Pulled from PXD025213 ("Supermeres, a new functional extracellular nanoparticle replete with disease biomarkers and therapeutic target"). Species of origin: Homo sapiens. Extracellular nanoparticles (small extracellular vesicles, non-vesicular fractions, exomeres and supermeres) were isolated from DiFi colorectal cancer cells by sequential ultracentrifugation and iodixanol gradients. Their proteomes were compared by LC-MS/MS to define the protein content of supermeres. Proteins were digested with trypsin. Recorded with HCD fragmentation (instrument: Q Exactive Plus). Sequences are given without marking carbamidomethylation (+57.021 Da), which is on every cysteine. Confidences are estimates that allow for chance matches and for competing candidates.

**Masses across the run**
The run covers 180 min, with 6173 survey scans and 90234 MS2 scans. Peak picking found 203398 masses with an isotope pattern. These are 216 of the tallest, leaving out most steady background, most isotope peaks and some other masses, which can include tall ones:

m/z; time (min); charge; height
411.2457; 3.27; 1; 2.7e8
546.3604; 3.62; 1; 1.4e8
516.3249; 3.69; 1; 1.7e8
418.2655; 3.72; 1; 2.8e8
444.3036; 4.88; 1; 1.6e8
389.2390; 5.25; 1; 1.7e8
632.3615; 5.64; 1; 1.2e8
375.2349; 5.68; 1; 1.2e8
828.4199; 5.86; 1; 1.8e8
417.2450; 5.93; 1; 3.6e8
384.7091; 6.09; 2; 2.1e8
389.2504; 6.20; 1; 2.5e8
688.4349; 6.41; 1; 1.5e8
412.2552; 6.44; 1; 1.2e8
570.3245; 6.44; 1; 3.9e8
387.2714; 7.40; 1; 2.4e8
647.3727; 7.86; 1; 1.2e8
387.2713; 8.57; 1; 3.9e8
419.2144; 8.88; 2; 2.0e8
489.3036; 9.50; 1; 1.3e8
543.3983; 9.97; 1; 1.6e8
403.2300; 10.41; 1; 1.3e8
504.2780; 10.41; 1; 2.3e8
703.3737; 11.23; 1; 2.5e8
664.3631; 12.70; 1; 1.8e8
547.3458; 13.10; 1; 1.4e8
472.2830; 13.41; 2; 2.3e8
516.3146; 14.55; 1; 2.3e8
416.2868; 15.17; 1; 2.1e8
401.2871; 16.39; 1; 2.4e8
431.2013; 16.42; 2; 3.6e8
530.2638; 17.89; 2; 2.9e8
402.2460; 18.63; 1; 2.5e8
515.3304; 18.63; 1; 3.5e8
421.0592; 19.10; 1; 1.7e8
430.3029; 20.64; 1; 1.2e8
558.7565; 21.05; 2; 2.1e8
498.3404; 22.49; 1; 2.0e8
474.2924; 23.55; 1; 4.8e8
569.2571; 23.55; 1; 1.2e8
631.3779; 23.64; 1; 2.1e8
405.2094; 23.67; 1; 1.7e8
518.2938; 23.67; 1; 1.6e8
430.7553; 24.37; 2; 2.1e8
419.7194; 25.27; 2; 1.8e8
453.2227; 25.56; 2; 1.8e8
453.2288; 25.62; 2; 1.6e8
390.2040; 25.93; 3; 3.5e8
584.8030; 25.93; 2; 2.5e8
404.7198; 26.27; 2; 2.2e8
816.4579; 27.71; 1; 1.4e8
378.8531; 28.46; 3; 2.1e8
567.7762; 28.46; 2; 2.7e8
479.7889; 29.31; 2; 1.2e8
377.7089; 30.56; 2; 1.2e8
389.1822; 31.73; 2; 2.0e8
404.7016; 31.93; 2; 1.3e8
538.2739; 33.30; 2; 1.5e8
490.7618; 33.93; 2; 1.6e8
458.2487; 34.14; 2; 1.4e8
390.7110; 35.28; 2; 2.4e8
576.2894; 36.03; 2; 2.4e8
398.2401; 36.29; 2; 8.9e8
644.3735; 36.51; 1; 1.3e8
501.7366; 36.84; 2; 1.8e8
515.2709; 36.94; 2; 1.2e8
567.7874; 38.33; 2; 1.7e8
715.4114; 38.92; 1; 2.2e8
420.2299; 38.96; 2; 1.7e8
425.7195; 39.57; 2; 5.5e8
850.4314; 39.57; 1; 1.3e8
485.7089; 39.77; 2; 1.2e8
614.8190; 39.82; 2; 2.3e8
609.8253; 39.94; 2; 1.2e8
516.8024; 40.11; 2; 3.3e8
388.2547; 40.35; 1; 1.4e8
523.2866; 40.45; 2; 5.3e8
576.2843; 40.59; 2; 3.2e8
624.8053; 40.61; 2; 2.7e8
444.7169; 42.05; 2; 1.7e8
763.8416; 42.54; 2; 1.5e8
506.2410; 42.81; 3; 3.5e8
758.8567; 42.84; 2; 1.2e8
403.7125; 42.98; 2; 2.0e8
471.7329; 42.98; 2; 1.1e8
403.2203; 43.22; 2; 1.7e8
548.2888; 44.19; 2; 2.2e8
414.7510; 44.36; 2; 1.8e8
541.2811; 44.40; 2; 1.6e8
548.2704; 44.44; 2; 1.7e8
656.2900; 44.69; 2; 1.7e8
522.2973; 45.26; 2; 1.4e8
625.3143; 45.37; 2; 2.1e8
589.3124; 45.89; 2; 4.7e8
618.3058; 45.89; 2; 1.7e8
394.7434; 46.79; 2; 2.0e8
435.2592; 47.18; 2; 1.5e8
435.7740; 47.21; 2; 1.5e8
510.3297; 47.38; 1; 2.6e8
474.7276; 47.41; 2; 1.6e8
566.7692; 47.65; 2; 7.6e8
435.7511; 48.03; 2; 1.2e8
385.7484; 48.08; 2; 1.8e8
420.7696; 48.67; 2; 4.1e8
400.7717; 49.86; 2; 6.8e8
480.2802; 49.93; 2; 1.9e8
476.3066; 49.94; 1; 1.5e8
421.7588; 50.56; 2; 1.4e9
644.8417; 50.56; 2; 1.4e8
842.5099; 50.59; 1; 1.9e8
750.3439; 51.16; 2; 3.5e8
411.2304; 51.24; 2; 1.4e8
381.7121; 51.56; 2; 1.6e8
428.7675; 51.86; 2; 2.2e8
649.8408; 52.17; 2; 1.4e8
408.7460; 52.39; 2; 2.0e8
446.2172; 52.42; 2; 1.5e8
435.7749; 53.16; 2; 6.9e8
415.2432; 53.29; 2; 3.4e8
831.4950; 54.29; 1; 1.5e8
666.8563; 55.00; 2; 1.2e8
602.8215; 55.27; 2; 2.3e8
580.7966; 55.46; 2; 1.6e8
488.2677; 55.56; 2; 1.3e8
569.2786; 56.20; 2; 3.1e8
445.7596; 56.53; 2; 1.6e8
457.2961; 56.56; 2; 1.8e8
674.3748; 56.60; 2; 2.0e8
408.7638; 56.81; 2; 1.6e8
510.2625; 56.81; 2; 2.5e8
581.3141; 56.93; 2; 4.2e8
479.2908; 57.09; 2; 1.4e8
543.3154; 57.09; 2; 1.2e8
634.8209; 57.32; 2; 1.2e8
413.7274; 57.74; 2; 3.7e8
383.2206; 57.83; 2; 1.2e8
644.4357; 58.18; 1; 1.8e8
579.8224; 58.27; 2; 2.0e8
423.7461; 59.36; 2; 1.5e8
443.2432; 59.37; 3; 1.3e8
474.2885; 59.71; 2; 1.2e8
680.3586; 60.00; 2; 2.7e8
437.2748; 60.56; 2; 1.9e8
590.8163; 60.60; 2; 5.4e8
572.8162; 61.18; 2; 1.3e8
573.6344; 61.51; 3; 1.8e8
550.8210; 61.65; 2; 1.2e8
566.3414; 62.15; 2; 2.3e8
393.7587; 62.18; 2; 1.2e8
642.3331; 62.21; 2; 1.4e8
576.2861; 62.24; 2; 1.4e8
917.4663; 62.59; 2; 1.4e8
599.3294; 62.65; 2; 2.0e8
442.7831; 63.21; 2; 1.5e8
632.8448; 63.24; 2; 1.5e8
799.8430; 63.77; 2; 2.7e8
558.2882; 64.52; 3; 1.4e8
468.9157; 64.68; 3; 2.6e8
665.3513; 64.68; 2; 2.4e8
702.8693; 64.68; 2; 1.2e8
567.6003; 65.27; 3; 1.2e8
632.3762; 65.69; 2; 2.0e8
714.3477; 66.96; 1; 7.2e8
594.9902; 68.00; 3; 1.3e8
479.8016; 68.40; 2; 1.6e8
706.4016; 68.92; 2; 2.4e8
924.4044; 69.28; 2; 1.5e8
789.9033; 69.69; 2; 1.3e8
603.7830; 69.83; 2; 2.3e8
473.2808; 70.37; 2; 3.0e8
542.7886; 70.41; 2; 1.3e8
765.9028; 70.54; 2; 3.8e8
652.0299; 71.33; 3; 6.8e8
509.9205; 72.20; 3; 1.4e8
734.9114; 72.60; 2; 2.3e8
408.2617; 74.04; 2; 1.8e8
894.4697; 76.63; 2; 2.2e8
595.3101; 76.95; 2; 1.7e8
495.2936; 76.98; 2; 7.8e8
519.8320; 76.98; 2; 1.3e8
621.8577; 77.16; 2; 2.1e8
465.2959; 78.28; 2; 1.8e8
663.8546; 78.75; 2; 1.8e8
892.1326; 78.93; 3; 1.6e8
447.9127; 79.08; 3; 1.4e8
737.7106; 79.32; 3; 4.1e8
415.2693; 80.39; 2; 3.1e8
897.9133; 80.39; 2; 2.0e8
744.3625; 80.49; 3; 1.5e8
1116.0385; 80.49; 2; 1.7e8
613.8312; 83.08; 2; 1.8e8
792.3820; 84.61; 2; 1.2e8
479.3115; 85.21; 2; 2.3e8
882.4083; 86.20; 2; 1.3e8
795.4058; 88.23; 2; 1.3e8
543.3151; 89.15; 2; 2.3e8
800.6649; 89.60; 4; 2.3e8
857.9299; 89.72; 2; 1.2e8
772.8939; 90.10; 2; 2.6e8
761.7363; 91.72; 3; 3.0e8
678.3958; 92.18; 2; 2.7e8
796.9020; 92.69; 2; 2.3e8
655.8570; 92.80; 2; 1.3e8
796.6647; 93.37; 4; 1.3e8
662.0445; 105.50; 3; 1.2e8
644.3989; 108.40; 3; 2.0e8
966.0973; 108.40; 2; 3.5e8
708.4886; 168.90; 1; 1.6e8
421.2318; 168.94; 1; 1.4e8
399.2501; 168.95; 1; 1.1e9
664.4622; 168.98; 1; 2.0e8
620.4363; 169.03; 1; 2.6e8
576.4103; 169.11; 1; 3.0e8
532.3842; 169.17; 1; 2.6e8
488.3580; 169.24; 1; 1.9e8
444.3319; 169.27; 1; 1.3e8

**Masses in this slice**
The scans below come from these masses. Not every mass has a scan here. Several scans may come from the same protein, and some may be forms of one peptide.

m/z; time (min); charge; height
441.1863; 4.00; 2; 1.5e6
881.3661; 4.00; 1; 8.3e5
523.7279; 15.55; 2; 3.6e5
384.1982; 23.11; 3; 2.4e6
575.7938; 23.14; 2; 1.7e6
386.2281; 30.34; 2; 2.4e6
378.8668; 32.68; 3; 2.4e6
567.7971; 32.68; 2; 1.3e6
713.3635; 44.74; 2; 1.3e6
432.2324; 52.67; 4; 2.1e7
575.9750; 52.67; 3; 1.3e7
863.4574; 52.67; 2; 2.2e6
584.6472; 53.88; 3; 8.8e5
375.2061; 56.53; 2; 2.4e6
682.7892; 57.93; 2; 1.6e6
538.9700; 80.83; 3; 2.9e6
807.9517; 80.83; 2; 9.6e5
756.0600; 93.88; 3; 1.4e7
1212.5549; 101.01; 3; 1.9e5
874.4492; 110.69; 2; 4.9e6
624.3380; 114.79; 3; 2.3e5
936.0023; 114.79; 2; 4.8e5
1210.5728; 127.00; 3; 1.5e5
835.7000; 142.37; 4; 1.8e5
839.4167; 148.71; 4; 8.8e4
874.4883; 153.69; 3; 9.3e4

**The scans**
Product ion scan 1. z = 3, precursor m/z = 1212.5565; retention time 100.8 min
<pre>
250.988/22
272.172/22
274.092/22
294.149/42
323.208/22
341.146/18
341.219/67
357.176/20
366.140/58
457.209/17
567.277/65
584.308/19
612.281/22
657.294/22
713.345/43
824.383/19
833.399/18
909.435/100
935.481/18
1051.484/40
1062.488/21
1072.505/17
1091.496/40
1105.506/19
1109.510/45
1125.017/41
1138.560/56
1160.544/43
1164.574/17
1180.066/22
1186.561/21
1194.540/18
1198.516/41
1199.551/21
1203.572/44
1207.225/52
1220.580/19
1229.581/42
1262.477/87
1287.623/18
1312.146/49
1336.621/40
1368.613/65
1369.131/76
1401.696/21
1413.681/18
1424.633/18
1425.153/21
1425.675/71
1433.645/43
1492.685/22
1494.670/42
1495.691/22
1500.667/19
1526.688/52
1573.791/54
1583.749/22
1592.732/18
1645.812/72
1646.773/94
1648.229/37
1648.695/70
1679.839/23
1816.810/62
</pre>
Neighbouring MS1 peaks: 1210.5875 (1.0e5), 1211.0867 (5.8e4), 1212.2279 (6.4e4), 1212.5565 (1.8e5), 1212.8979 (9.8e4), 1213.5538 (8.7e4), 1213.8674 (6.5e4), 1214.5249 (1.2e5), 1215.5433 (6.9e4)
Putative IDs:
- QVINEGEEPEN[Deamidated]FFWVGIGAQKPYDDDAEYM[Oxidation]K 0.60
- QVINEGEEPENFFWVGIGAQKPYDDDAEYM[Oxidation]K at M+1 0.25
The extra dalton could be deamidation or an isotope peak.
Protein: Protein flightless-1 homolog (FLII, Q13045)
Explained peaks (best match): 1262.477 [y10], 1369.131 [y23²⁺], 341.219 [b3], 567.277 [b5-NH3], 1816.810 [y16], 1526.688 [y26²⁺], 1433.645 [y24²⁺], 294.149 [y2], 1494.670 [y26-CH4SO²⁺], 1125.017 [y19²⁺], 1051.484 [y18²⁺], 1648.229 [y28²⁺], 323.208 [b3-H2O], 657.294 [y5], 357.176 [internal INE], 584.308 [b5], 1424.633 [y24-H2O²⁺], 457.209 [y3]

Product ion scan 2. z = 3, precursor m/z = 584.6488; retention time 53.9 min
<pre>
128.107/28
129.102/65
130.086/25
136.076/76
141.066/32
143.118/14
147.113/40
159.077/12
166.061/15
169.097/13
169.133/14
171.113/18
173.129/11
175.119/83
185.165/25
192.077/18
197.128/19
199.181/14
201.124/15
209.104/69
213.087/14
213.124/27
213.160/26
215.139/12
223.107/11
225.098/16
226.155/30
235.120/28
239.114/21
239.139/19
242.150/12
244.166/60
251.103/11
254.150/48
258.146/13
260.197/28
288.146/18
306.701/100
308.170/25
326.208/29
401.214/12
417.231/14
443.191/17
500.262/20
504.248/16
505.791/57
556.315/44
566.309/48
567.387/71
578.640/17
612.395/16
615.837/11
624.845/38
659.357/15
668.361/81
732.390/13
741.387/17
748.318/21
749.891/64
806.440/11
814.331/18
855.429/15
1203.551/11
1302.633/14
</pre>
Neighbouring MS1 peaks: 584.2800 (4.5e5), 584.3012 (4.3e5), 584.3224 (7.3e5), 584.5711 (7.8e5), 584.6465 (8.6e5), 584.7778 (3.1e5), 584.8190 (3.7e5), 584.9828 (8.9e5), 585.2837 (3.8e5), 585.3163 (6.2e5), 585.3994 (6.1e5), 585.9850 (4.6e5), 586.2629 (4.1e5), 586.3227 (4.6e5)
Putative IDs:
- [Delta:H(2)C(2)]-GGIYSHTPVSLGRPER 0.85
Protein: Tubulointerstitial nephritis antigen-like (TINAGL1, Q9GZM7)
Explained peaks: 175.119 [y1], 668.361 [y12²⁺], 136.076 [imm(Y)], 749.891 [y13²⁺], 505.791 [y9²⁺], 254.150 [b3], 556.315 [y10²⁺], 624.845 [y11²⁺], 141.066 [b2], 226.155 [a3], 500.262 [y13³⁺], 578.640 [precursor-H2O³⁺], 504.248 [b5], 659.357 [y12-H2O²⁺], 258.146 [internal SLG], 401.214 [y3], 615.837 [y11-H2O²⁺], 806.440 [y14²⁺]

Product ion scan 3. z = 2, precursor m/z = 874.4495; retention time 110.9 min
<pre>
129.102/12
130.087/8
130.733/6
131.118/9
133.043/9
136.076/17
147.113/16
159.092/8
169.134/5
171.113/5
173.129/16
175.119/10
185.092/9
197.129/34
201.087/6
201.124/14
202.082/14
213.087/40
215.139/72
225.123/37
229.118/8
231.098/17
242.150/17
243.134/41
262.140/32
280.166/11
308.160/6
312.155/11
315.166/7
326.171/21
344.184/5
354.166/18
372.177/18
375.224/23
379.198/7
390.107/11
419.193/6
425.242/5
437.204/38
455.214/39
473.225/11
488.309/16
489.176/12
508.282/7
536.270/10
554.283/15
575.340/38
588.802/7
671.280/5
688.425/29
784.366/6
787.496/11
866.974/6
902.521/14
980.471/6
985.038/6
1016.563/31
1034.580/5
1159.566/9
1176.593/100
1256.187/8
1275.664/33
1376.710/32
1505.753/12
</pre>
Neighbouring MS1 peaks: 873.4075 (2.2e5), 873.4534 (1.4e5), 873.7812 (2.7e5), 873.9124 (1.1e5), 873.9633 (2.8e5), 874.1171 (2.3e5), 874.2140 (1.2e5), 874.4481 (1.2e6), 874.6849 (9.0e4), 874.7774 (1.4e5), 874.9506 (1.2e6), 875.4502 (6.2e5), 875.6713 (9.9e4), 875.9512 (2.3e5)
Putative IDs:
- ELETVCNDVLSLLDK 0.99
Protein: 14-3-3 protein eta (YWHAH, Q04917)
Explained peaks: 1176.593 [y10], 215.139 [a2], 243.134 [b2], 213.087 [internal ET-H2O], 455.214 [b4-H2O], 575.340 [y5], 225.123 [b2-H2O], 1275.664 [y11], 262.140 [y2], 1376.710 [y12], 1016.563 [y9], 688.425 [y6], 375.224 [y3], 354.166 [b3-H2O], 372.177 [b3], 231.098 [internal ET], 147.113 [y1], 173.129 [internal TV-CO], 488.309 [y4], 554.283 [b5-H2O], 902.521 [y8], 201.124 [internal TV], 129.102 [y1-H2O], 489.176 [internal VCND], 1505.753 [y13], 787.496 [y7], 473.225 [b4], 390.107 [internal CND], 133.043 [imm(C(cam))], 1159.566 [y10-NH3], 130.087 [y1-NH3], 229.118 [internal LD], 588.802 [y10²⁺], 344.184 [a3]

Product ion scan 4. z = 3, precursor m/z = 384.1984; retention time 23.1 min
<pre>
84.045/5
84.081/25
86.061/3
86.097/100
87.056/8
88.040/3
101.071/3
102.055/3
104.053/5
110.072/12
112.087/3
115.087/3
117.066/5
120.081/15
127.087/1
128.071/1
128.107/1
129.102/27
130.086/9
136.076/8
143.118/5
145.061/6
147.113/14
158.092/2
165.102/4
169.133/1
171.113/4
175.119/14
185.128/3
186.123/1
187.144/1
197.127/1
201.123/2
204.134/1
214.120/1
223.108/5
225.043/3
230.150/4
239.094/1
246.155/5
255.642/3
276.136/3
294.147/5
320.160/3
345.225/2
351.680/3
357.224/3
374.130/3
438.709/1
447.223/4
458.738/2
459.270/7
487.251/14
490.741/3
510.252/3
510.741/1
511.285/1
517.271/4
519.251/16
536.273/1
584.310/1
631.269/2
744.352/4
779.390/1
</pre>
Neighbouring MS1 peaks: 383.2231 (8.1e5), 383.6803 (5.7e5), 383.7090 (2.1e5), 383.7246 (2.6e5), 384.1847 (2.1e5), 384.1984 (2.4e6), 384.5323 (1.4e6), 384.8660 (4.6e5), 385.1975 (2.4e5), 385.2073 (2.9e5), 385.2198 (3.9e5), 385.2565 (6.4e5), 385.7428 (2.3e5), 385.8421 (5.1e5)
Putative IDs:
- LGSNDKEIM[Oxidation]K 0.99
Protein: Tubulointerstitial nephritis antigen-like (TINAGL1, Q9GZM7)
Explained peaks: 86.097 [imm(L/I)], 129.102 [y1-H2O], 84.081 [imm(K-NH3)], 519.251 [y9²⁺], 487.251 [y9-CH4SO²⁺], 147.113 [y1], 130.086 [y1-NH3], 87.056 [imm(N)], 145.061 [internal GS], 143.118 [a2], 84.045 [imm(E-H2O)], 117.066 [internal GS-CO], 104.053 [imm(M)], 294.147 [y2], 171.113 [b2], 447.223 [y7²⁺], 744.352 [b7], 230.150 [a3], 102.055 [imm(E)], 510.252 [y9-H2O²⁺], 88.040 [imm(D)], 490.741 [y8²⁺], 276.136 [y2-H2O], 374.130 [internal GSND], 458.738 [y8-CH4SO²⁺], 536.273 [y4], 779.390 [y6], 438.709 [y7-NH3²⁺], 510.741 [y9-NH3²⁺]

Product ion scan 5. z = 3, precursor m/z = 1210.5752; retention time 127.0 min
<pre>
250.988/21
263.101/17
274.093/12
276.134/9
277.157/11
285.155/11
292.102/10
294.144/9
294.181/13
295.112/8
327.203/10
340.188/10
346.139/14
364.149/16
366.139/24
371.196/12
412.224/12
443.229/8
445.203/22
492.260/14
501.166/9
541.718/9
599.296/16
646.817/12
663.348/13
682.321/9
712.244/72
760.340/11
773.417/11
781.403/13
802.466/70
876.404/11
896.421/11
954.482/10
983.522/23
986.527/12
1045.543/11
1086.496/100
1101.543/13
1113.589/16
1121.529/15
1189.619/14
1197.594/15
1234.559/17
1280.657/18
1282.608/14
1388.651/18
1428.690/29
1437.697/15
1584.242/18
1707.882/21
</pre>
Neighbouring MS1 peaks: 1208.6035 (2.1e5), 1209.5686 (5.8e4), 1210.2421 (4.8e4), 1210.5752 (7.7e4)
Putative IDs:
- FDTVEDFWALYNHIQLSSNLM[Oxidation]PGCDYSLFK at M+3 0.50
- FDTVEDFWALYNHIQLSSN[Deamidated]LM[Oxidation]PGCDYSLFK at M+2 0.05
The extra dalton could be deamidation or an isotope peak.
Protein: Eukaryotic translation initiation factor 4E (EIF4E, P06730), if the peptide is right
Explained peaks (best match): 1086.496 [y9], 445.203 [b4-H2O], 263.101 [b2], 364.149 [b3], 346.139 [b3-H2O], 1282.608 [y11-CH4SO], 294.181 [y2], 277.157 [y2-NH3], 876.404 [b14²⁺]

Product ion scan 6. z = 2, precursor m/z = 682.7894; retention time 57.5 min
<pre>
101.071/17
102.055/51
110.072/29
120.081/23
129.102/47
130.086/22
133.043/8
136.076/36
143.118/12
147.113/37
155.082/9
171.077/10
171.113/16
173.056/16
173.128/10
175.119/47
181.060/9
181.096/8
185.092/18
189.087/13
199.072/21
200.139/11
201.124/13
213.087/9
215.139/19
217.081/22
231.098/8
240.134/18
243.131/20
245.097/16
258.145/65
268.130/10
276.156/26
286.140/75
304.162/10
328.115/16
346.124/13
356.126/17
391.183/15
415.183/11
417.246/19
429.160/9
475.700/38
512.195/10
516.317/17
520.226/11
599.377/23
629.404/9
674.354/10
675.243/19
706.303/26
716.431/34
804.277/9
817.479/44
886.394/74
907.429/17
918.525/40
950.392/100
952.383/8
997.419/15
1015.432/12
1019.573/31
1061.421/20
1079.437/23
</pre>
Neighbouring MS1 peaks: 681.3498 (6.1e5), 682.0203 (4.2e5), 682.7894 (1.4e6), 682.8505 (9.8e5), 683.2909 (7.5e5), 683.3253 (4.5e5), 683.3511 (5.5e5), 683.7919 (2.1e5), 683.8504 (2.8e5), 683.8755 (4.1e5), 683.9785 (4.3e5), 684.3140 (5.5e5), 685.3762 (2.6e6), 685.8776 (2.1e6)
Putative IDs:
- DGIEPM[Oxidation]WEDEK 0.99
Protein: Eukaryotic translation initiation factor 4E (EIF4E, P06730)
Explained peaks: 950.392 [y7], 286.140 [b3], 886.394 [y7-CH4SO], 258.145 [a3], 102.055 [imm(E)], 129.102 [y1-H2O], 475.700 [y7²⁺], 147.113 [y1], 276.156 [y2], 706.303 [y5], 1079.437 [y8], 130.086 [y1-NH3], 1061.421 [y8-H2O], 675.243 [internal PM[Oxidation]WED], 173.056 [b2], 391.183 [y3], 1015.432 [y8-CH4SO], 415.183 [b4], 520.226 [y4], 268.130 [b3-H2O]

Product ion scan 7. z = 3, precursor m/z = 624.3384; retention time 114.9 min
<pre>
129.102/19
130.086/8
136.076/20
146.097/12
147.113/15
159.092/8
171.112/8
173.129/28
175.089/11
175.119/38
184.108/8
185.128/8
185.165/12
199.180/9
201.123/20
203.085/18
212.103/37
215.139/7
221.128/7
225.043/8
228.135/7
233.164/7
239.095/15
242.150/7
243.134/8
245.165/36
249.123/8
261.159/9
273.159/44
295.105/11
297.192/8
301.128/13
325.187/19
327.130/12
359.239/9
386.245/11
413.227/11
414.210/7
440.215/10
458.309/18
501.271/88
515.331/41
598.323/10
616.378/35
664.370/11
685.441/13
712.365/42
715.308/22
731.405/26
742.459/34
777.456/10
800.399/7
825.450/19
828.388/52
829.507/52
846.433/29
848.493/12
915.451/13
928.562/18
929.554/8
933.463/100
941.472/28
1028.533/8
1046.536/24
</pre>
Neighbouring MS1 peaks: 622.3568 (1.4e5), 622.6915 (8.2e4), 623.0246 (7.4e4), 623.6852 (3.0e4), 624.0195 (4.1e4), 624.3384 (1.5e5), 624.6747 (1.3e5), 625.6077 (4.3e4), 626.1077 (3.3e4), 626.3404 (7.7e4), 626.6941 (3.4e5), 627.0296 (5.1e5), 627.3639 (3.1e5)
Putative IDs:
- [Delta:H(2)C(2)]-VFLDPNILSDDGTVALR 0.85
Protein: Prolyl endopeptidase (PREP, P48147)
Explained peaks: 933.463 [y9], 501.271 [b4], 273.159 [b2], 712.365 [b6], 175.119 [y1], 212.103 [internal PN], 245.165 [a2], 616.378 [y6], 846.433 [y8], 173.129 [internal LS-CO], 731.405 [y7], 201.123 [internal LS], 825.450 [b7], 325.187 [internal PNI], 458.309 [y4], 915.451 [y9-H2O], 327.130 [internal DPN], 386.245 [b3], 598.323 [b5], 440.215 [internal LDPN], 261.159 [internal FL], 359.239 [y3], 1028.533 [y10-H2O], 184.108 [internal PN-CO], 171.112 [internal VA], 185.128 [internal AL], 233.164 [internal FL-CO], 228.135 [internal NI]

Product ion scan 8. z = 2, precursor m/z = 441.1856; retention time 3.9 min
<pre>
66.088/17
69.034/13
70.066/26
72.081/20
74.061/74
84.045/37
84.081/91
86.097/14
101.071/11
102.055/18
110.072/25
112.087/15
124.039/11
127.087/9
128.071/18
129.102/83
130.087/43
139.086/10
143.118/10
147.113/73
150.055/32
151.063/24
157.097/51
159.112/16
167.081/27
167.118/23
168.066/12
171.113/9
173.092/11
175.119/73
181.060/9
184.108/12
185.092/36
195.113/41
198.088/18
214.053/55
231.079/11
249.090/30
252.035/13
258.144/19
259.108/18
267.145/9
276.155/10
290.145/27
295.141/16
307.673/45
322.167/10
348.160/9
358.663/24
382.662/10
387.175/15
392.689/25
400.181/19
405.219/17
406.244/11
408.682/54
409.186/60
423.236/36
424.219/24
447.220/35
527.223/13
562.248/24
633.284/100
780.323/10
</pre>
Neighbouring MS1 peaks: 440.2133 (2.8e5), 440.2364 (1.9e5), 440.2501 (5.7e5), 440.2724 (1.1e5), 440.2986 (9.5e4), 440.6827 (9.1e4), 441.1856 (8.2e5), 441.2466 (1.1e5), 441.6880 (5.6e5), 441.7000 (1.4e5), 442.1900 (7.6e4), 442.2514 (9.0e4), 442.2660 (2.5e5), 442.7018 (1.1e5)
Putative IDs:
- TM[Oxidation]ADGNEK 0.99
Protein: 14-3-3 protein eta (YWHAH, Q04917)
Explained peaks: 633.284 [y6], 84.081 [imm(K-NH3)], 129.102 [y1-H2O], 74.061 [a1], 147.113 [y1], 409.186 [precursor-CH4SO²⁺], 130.087 [y1-NH3], 84.045 [imm(E-H2O)], 185.092 [b2-CH4SO], 447.220 [y4], 249.090 [b2], 562.248 [y5], 258.144 [y2-H2O], 102.055 [imm(E)], 231.079 [b2-H2O], 276.155 [y2], 780.323 [y7]

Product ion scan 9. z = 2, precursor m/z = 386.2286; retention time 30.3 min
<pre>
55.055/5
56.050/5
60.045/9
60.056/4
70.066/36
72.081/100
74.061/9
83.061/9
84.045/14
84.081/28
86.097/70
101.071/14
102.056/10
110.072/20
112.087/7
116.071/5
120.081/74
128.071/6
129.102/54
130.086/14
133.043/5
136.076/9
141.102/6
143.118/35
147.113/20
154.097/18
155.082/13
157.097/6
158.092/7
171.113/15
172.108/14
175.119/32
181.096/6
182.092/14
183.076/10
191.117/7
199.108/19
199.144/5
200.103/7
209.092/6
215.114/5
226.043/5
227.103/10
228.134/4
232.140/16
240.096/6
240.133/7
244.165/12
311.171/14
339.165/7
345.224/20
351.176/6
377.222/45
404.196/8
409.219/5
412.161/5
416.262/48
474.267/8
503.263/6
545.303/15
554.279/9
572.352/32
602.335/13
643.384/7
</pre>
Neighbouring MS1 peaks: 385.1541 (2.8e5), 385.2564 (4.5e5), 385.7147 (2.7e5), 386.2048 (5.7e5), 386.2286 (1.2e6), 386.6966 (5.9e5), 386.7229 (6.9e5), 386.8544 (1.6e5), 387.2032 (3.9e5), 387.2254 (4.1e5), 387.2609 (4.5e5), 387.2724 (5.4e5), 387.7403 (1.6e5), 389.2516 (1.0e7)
Putative IDs:
- QAGVAIGR 0.99
Protein: PHD finger-like domain-containing protein 5A (PHF5A, Q7RTV0)
Explained peaks: 72.081 [imm(V)], 86.097 [imm(L/I)], 129.102 [internal GV-CO], 416.262 [y4], 377.222 [precursor-H2O²⁺], 143.118 [internal VA-CO], 175.119 [y1], 572.352 [y6], 345.224 [y3], 232.140 [y2], 171.113 [internal VA], 172.108 [a2], 101.071 [a1], 84.045 [imm(Q-NH3)], 182.092 [b2-H2O], 183.076 [b2-NH3], 339.165 [b4-NH3], 158.092 [y1-NH3], 643.384 [y7], 112.087 [imm(R-NH3)], 200.103 [b2], 157.097 [internal GV], 240.096 [b3-NH3], 215.114 [y2-NH3], 409.219 [b5-H2O], 228.134 [internal AGV]

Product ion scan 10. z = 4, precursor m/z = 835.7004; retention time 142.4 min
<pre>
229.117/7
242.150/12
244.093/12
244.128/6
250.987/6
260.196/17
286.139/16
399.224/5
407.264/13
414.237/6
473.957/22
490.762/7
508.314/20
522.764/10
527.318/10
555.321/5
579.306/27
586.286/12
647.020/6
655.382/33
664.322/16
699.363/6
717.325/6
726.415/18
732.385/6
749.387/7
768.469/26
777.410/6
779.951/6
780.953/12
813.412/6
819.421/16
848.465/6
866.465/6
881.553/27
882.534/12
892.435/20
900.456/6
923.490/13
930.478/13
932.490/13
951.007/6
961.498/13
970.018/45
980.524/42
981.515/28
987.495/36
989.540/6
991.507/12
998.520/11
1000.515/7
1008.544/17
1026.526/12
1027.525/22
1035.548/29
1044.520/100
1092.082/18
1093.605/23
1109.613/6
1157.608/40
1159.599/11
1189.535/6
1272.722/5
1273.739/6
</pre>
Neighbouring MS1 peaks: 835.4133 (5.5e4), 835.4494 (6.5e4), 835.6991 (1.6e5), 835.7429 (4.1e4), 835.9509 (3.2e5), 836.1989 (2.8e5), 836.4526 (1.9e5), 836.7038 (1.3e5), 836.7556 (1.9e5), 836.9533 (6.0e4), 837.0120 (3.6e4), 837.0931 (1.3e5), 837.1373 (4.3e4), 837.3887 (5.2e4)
Putative IDs:
- VADKIQLINNMLDKVNEMIIGGGM[Oxidation]AFTFLK 0.99
Protein: Phosphoglycerate kinase 1 (PGK1, P00558)
Explained peaks: 1044.520 [y10], 970.018 [b17²⁺], 980.524 [y10-CH4SO], 1157.608 [y11], 987.495 [y9], 655.382 [b6], 1035.548 [b18²⁺], 579.306 [y11²⁺], 881.553 [b8], 768.469 [b7], 1093.605 [y11-CH4SO], 1027.525 [b28³⁺], 508.314 [y4], 726.415 [y6], 1092.082 [b19²⁺], 260.196 [y2], 286.139 [b3], 407.264 [y3], 930.478 [y8], 961.498 [b17-NH3²⁺], 244.093 [internal NE], 1026.526 [y10-H2O], 242.150 [internal IQ], 527.318 [b5], 522.764 [y10²⁺], 229.117 [internal LD], 490.762 [y10-CH4SO²⁺], 414.237 [b4], 848.465 [b15²⁺], 647.020 [b17³⁺], 1109.613 [b10], 244.128 [internal DK], 555.321 [b10²⁺]

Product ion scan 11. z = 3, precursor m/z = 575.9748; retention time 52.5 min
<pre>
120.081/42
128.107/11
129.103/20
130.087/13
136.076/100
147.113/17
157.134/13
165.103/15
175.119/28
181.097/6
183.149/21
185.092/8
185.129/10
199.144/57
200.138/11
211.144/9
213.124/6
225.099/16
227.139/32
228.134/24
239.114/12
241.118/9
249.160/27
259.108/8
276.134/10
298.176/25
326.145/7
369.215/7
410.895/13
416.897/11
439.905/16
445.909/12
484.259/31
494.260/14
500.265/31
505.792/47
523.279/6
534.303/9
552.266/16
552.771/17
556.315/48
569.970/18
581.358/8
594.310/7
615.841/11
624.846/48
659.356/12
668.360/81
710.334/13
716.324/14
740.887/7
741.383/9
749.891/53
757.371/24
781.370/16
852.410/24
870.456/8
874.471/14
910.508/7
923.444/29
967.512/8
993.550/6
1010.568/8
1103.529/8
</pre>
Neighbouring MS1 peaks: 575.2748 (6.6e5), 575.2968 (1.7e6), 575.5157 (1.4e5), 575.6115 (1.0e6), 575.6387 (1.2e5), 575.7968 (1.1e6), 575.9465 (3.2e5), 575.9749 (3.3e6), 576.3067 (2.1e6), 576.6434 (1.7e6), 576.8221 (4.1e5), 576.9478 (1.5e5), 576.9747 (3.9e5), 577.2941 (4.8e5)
Against scan 2, this peptide measures about 26.02 Da lighter. The peaks in common include that scan's y1, y9²⁺, y10²⁺, y11²⁺, y12²⁺, y13²⁺ and y13³⁺. Moved by the same mass: scan 2's b3 to 228.134.
Putative IDs:
- GGIYSHTPVSLGRPER 0.90
Protein: Tubulointerstitial nephritis antigen-like (TINAGL1, Q9GZM7)
Explained peaks: 136.076 [imm(Y)], 668.360 [y12²⁺], 749.891 [y13²⁺], 556.315 [y10²⁺], 624.846 [y11²⁺], 505.792 [y9²⁺], 500.265 [y13³⁺], 175.119 [y1], 298.176 [internal TPV], 228.134 [b3], 569.970 [precursor-H2O³⁺], 225.099 [internal SH], 659.356 [y12-H2O²⁺], 239.114 [internal HT], 200.138 [a3], 615.841 [y11-H2O²⁺], 741.383 [y13-NH3²⁺], 1010.568 [y9], 326.145 [internal SHT], 740.887 [y13-H2O²⁺], 993.550 [y9-NH3]

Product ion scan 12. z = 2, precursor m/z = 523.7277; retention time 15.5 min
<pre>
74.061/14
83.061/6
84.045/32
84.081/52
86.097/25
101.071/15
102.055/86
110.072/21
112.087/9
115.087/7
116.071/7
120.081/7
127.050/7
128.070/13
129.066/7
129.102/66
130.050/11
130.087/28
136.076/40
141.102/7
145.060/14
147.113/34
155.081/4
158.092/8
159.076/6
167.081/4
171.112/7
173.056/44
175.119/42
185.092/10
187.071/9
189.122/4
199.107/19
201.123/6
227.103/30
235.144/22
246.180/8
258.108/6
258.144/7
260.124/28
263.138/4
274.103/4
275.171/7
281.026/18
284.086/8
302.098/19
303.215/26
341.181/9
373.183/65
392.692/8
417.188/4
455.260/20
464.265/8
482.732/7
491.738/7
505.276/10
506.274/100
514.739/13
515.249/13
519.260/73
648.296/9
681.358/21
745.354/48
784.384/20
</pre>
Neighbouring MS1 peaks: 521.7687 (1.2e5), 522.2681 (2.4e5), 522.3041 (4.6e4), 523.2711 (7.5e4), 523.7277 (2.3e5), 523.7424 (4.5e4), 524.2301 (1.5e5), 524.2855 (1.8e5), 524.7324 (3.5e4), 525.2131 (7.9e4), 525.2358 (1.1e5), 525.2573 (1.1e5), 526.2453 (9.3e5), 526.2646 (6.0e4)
Putative IDs:
- DGEPEPM[Oxidation]QK 0.99
Protein: Retinoblastoma-binding protein 5 (RBBP5, Q15291)
Explained peaks: 102.055 [imm(E)], 519.260 [y4], 129.102 [y1-H2O], 373.183 [y6²⁺], 84.081 [imm(K-NH3)], 745.354 [y6], 173.056 [b2], 147.113 [y1], 84.045 [imm(E-H2O)], 130.087 [y1-NH3], 681.358 [y6-CH4SO], 455.260 [y4-CH4SO], 302.098 [b3], 101.071 [imm(Q)], 145.060 [a2], 341.181 [y6-CH4SO²⁺], 648.296 [y5], 284.086 [b3-H2O], 258.144 [y2-NH3], 275.171 [y2], 274.103 [a3]

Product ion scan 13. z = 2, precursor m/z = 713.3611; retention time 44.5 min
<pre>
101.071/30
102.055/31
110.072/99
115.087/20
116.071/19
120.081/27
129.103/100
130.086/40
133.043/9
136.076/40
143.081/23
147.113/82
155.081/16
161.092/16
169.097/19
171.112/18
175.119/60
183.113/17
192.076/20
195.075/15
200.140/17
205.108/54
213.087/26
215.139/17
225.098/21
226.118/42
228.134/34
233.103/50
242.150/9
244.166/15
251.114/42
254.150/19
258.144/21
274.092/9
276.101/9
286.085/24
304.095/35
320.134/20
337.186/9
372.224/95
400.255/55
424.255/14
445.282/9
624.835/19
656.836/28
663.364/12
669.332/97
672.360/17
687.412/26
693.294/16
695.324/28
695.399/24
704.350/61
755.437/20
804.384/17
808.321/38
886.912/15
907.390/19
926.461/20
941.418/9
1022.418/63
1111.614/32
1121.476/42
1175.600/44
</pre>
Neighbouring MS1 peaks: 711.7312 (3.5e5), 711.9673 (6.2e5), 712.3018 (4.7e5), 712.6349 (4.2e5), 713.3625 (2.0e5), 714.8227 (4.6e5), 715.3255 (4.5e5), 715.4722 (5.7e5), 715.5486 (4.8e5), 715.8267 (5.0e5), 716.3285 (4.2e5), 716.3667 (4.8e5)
Putative IDs:
- [Acetyl]-AHSSM[Oxidation]VGVNLPQK 0.75
Protein: Phosphoglycerate kinase 1 (PGK1, P00558), if the peptide is right
Explained peaks: 129.103 [y1-H2O], 110.072 [imm(H)], 372.224 [y3], 147.113 [y1], 704.350 [precursor-H2O²⁺], 233.103 [b2-H2O], 1175.600 [y11], 251.114 [b2], 130.086 [y1-NH3], 1111.614 [y11-CH4SO], 101.071 [imm(Q)], 656.836 [y12²⁺], 258.144 [y2-NH3], 320.134 [b3-H2O], 755.437 [y7], 624.835 [y12-CH4SO²⁺], 424.255 [internal VNLP], 941.418 [b9]

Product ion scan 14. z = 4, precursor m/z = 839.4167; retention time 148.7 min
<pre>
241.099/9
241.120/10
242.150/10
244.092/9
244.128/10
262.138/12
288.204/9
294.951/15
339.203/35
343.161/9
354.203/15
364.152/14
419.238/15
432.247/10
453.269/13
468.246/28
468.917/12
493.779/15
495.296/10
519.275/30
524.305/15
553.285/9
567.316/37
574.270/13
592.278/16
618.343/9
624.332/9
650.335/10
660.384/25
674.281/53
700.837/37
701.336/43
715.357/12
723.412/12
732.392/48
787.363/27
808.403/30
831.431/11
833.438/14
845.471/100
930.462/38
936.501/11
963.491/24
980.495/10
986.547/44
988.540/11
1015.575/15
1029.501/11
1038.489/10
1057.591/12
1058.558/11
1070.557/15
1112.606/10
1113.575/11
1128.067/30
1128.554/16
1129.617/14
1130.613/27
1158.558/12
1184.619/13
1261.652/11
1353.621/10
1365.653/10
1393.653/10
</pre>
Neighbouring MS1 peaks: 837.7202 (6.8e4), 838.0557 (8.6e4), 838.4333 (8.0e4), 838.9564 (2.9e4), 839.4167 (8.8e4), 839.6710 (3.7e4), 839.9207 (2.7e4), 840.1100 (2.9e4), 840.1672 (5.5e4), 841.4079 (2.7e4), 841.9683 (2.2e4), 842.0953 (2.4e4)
Putative IDs:
- [Delta:H(2)C(2)]-QAFDDAIAELDTLNEDSYKDSTLIMQLLR 0.35
Protein: 14-3-3 protein eta (YWHAH, Q04917), if the peptide is right
Explained peaks: 674.281 [b6], 732.392 [y12-NH3²⁺], 1128.067 [y19²⁺], 787.363 [b7], 660.384 [y5], 963.491 [y16²⁺], 1070.557 [y18²⁺], 833.438 [y14-NH3²⁺], 1184.619 [y20²⁺], 288.204 [y2]

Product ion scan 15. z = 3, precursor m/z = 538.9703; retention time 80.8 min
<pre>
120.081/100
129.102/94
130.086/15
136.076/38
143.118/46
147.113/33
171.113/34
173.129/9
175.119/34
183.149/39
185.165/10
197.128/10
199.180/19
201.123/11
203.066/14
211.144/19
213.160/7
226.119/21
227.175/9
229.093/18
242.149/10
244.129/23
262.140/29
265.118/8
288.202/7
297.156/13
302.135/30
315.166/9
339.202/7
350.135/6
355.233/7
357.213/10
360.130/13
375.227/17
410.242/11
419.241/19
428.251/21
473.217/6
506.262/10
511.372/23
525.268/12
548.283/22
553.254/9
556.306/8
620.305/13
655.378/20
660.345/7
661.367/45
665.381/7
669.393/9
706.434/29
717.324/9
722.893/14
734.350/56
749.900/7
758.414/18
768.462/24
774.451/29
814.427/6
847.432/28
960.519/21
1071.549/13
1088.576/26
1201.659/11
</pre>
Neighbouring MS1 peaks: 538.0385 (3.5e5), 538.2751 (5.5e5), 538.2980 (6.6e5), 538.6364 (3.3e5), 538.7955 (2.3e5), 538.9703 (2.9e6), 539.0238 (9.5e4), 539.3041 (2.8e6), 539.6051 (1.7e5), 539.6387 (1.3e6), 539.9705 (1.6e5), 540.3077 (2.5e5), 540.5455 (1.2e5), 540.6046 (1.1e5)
Putative IDs:
- VADKIQLINNMLDK 0.99
Protein: Phosphoglycerate kinase 1 (PGK1, P00558)
Explained peaks: 129.102 [y1-H2O], 734.350 [y6], 143.118 [a2], 171.113 [b2], 147.113 [y1], 262.140 [y2], 847.432 [y7], 1088.576 [y9], 768.462 [b7], 244.129 [y2-H2O], 960.519 [y8], 428.251 [internal ADKI], 655.378 [b6], 758.414 [y13²⁺], 375.227 [y3], 130.086 [y1-NH3], 722.893 [y12²⁺], 620.305 [y5], 1071.549 [y9-NH3], 360.130 [internal NNM], 1201.659 [y10], 506.262 [y4], 357.213 [y3-H2O], 315.166 [internal ADK], 717.324 [y6-NH3], 665.381 [y11²⁺], 749.900 [y13-NH3²⁺], 355.233 [internal IQL], 473.217 [internal INNM]

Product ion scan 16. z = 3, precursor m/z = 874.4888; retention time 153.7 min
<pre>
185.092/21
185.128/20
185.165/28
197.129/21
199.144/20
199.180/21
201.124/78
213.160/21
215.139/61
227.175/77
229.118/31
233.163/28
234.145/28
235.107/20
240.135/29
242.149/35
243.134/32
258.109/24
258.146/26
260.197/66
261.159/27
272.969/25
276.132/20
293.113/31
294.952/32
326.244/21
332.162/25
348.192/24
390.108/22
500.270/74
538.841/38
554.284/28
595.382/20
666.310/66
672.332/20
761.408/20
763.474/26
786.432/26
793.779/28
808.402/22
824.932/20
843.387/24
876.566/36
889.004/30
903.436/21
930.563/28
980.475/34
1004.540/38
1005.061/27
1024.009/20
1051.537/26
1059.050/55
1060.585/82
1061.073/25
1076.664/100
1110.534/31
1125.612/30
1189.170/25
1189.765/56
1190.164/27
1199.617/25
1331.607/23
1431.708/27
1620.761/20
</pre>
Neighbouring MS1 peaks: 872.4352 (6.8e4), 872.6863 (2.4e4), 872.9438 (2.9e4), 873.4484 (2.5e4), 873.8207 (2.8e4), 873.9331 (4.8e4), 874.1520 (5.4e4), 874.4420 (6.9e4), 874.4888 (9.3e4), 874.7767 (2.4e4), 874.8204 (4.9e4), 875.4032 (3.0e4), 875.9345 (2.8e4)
Putative IDs:
- IEKELETVCNDVLSLLDKFLIK at M+2 0.90
Protein: 14-3-3 protein eta (YWHAH, Q04917)
Explained peaks: 1076.664 [y9], 1060.585 [y18²⁺], 500.270 [b4], 260.197 [y2], 666.310 [b11²⁺], 215.139 [a2], 1189.765 [y10], 538.841 [y9²⁺], 876.566 [y7], 243.134 [b2], 889.004 [y15²⁺], 763.474 [y6], 1189.170 [y20²⁺], 1331.607 [b11], 390.108 [internal CND], 595.382 [y10²⁺]

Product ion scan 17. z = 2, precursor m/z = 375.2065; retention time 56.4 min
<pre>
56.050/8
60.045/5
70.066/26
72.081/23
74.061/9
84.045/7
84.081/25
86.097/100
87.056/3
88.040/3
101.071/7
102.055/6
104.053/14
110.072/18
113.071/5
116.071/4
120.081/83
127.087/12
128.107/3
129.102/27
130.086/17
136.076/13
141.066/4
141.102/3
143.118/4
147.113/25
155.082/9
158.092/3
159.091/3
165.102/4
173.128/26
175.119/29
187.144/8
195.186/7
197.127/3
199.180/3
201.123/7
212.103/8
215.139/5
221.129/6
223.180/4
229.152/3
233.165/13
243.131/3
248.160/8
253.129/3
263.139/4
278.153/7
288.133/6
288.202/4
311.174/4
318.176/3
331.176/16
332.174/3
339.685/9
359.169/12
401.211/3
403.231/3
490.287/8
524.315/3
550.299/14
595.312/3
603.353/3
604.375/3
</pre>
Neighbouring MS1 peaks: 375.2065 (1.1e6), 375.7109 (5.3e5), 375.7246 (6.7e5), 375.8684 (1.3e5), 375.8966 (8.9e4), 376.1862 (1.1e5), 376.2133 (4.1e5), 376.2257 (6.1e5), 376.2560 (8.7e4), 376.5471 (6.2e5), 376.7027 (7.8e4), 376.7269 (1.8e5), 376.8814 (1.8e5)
Putative IDs:
- [Delta:H(2)C(2)]-AGGFLMK 0.55
Protein: Phosphoglycerate kinase 1 (PGK1, P00558), if the peptide is right
Explained peaks: 86.097 [imm(L/I)], 120.081 [imm(F)], 129.102 [y1-H2O], 70.066 [a1], 147.113 [y1], 84.081 [imm(K-NH3)], 130.086 [y1-NH3], 331.176 [a4], 104.053 [imm(M)], 359.169 [b4], 127.087 [a2], 155.082 [b2], 212.103 [b3], 278.153 [y2]

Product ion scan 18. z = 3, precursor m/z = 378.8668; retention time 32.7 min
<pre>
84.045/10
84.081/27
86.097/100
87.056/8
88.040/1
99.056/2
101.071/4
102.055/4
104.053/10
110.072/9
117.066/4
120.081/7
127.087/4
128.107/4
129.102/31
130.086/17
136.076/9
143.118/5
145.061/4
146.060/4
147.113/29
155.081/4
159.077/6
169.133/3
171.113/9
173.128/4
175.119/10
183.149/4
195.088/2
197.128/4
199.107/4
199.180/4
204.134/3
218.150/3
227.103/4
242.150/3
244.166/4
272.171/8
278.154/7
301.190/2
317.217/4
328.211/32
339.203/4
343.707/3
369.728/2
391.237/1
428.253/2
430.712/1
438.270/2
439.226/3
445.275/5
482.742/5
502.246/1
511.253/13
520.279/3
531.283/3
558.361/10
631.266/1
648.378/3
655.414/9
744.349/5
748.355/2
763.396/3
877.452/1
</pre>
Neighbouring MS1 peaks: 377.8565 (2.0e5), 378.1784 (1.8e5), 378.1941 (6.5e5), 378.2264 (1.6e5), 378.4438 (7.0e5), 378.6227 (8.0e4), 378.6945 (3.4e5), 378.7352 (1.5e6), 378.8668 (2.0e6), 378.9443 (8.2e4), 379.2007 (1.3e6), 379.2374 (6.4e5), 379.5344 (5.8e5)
Compared with scan 4, this peptide measures about 15.99 Da lighter. The peaks in common include scan 4's b2, b7 and y1. Moved by the same mass, divided by the ion's charge: scan 4's y2 to 278.154, y4 to 520.279, y6 to 763.396, y7²⁺ to 439.226, y8²⁺ to 482.742.
Putative IDs:
- LGSNDKEIMK 0.99
Protein: Tubulointerstitial nephritis antigen-like (TINAGL1, Q9GZM7)
Explained peaks: 86.097 [imm(L/I)], 129.102 [y1-H2O], 147.113 [y1], 84.081 [imm(K-NH3)], 130.086 [y1-NH3], 511.253 [y9²⁺], 84.045 [imm(E-H2O)], 104.053 [imm(M)], 171.113 [b2], 87.056 [imm(N)], 278.154 [y2], 744.349 [b7], 482.742 [y8²⁺], 143.118 [a2], 102.055 [imm(E)], 117.066 [internal GS-CO], 145.061 [internal GS], 763.396 [y6], 439.226 [y7²⁺], 520.279 [y4], 648.378 [y5], 877.452 [y7], 391.237 [y3], 502.246 [y9-H2O²⁺], 88.040 [imm(D)], 430.712 [y7-NH3²⁺]

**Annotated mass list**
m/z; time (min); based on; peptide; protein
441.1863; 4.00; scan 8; TM[Oxidation]ADGNEK; YWHAH
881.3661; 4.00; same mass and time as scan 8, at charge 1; TM[Oxidation]ADGNEK; YWHAH
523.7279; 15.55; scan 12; DGEPEPM[Oxidation]QK; RBBP5
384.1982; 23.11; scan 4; LGSNDKEIM[Oxidation]K; TINAGL1
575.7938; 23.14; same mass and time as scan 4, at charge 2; LGSNDKEIM[Oxidation]K; TINAGL1
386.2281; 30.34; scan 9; QAGVAIGR; PHF5A
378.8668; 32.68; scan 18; LGSNDKEIMK; TINAGL1
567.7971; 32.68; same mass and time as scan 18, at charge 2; LGSNDKEIMK; TINAGL1
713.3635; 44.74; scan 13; [Acetyl]-AHSSM[Oxidation]VGVNLPQK (uncertain); PGK1, if the peptide is right
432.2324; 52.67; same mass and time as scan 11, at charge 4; GGIYSHTPVSLGRPER; TINAGL1
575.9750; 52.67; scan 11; GGIYSHTPVSLGRPER; TINAGL1
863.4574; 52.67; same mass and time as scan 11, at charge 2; GGIYSHTPVSLGRPER; TINAGL1
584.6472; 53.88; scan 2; [Delta:H(2)C(2)]-GGIYSHTPVSLGRPER; TINAGL1
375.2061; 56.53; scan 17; [Delta:H(2)C(2)]-AGGFLMK (uncertain); PGK1, if the peptide is right
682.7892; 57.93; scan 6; DGIEPM[Oxidation]WEDEK; EIF4E
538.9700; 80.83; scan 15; VADKIQLINNMLDK; PGK1
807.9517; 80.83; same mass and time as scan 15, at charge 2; VADKIQLINNMLDK; PGK1
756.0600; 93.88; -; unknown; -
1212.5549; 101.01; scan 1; QVINEGEEPEN[Deamidated]FFWVGIGAQKPYDDDAEYM[Oxidation]K (uncertain); FLII
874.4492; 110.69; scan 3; ELETVCNDVLSLLDK; YWHAH
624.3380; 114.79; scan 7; [Delta:H(2)C(2)]-VFLDPNILSDDGTVALR; PREP
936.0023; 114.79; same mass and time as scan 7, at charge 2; [Delta:H(2)C(2)]-VFLDPNILSDDGTVALR; PREP
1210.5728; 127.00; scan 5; FDTVEDFWALYNHIQLSSNLM[Oxidation]PGCDYSLFK at M+3 (uncertain); EIF4E, if the peptide is right
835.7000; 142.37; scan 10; VADKIQLINNMLDKVNEMIIGGGM[Oxidation]AFTFLK; PGK1
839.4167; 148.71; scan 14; [Delta:H(2)C(2)]-QAFDDAIAELDTLNEDSYKDSTLIMQLLR (only a guess); YWHAH, if the peptide is right
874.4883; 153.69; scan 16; IEKELETVCNDVLSLLDKFLIK at M+2; YWHAH

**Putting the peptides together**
- Scans 2, 4, 11 and 18: 2 peptides of Tubulointerstitial nephritis antigen-like (TINAGL1, Q9GZM7). These scans cover residues 346-355 and 378-393 of its 467 residues.
- Scans 3, 8 and 16: 3 peptides of 14-3-3 protein eta (YWHAH, Q04917). These scans cover residues 70-77 and 89-110 of its 246 residues. Scan 14 may belong here too.
- Scans 10 and 15: 2 peptides of Phosphoglycerate kinase 1 (PGK1, P00558). These scans cover residues 217-246 of its 417 residues. Scans 13 and 17 may belong here too.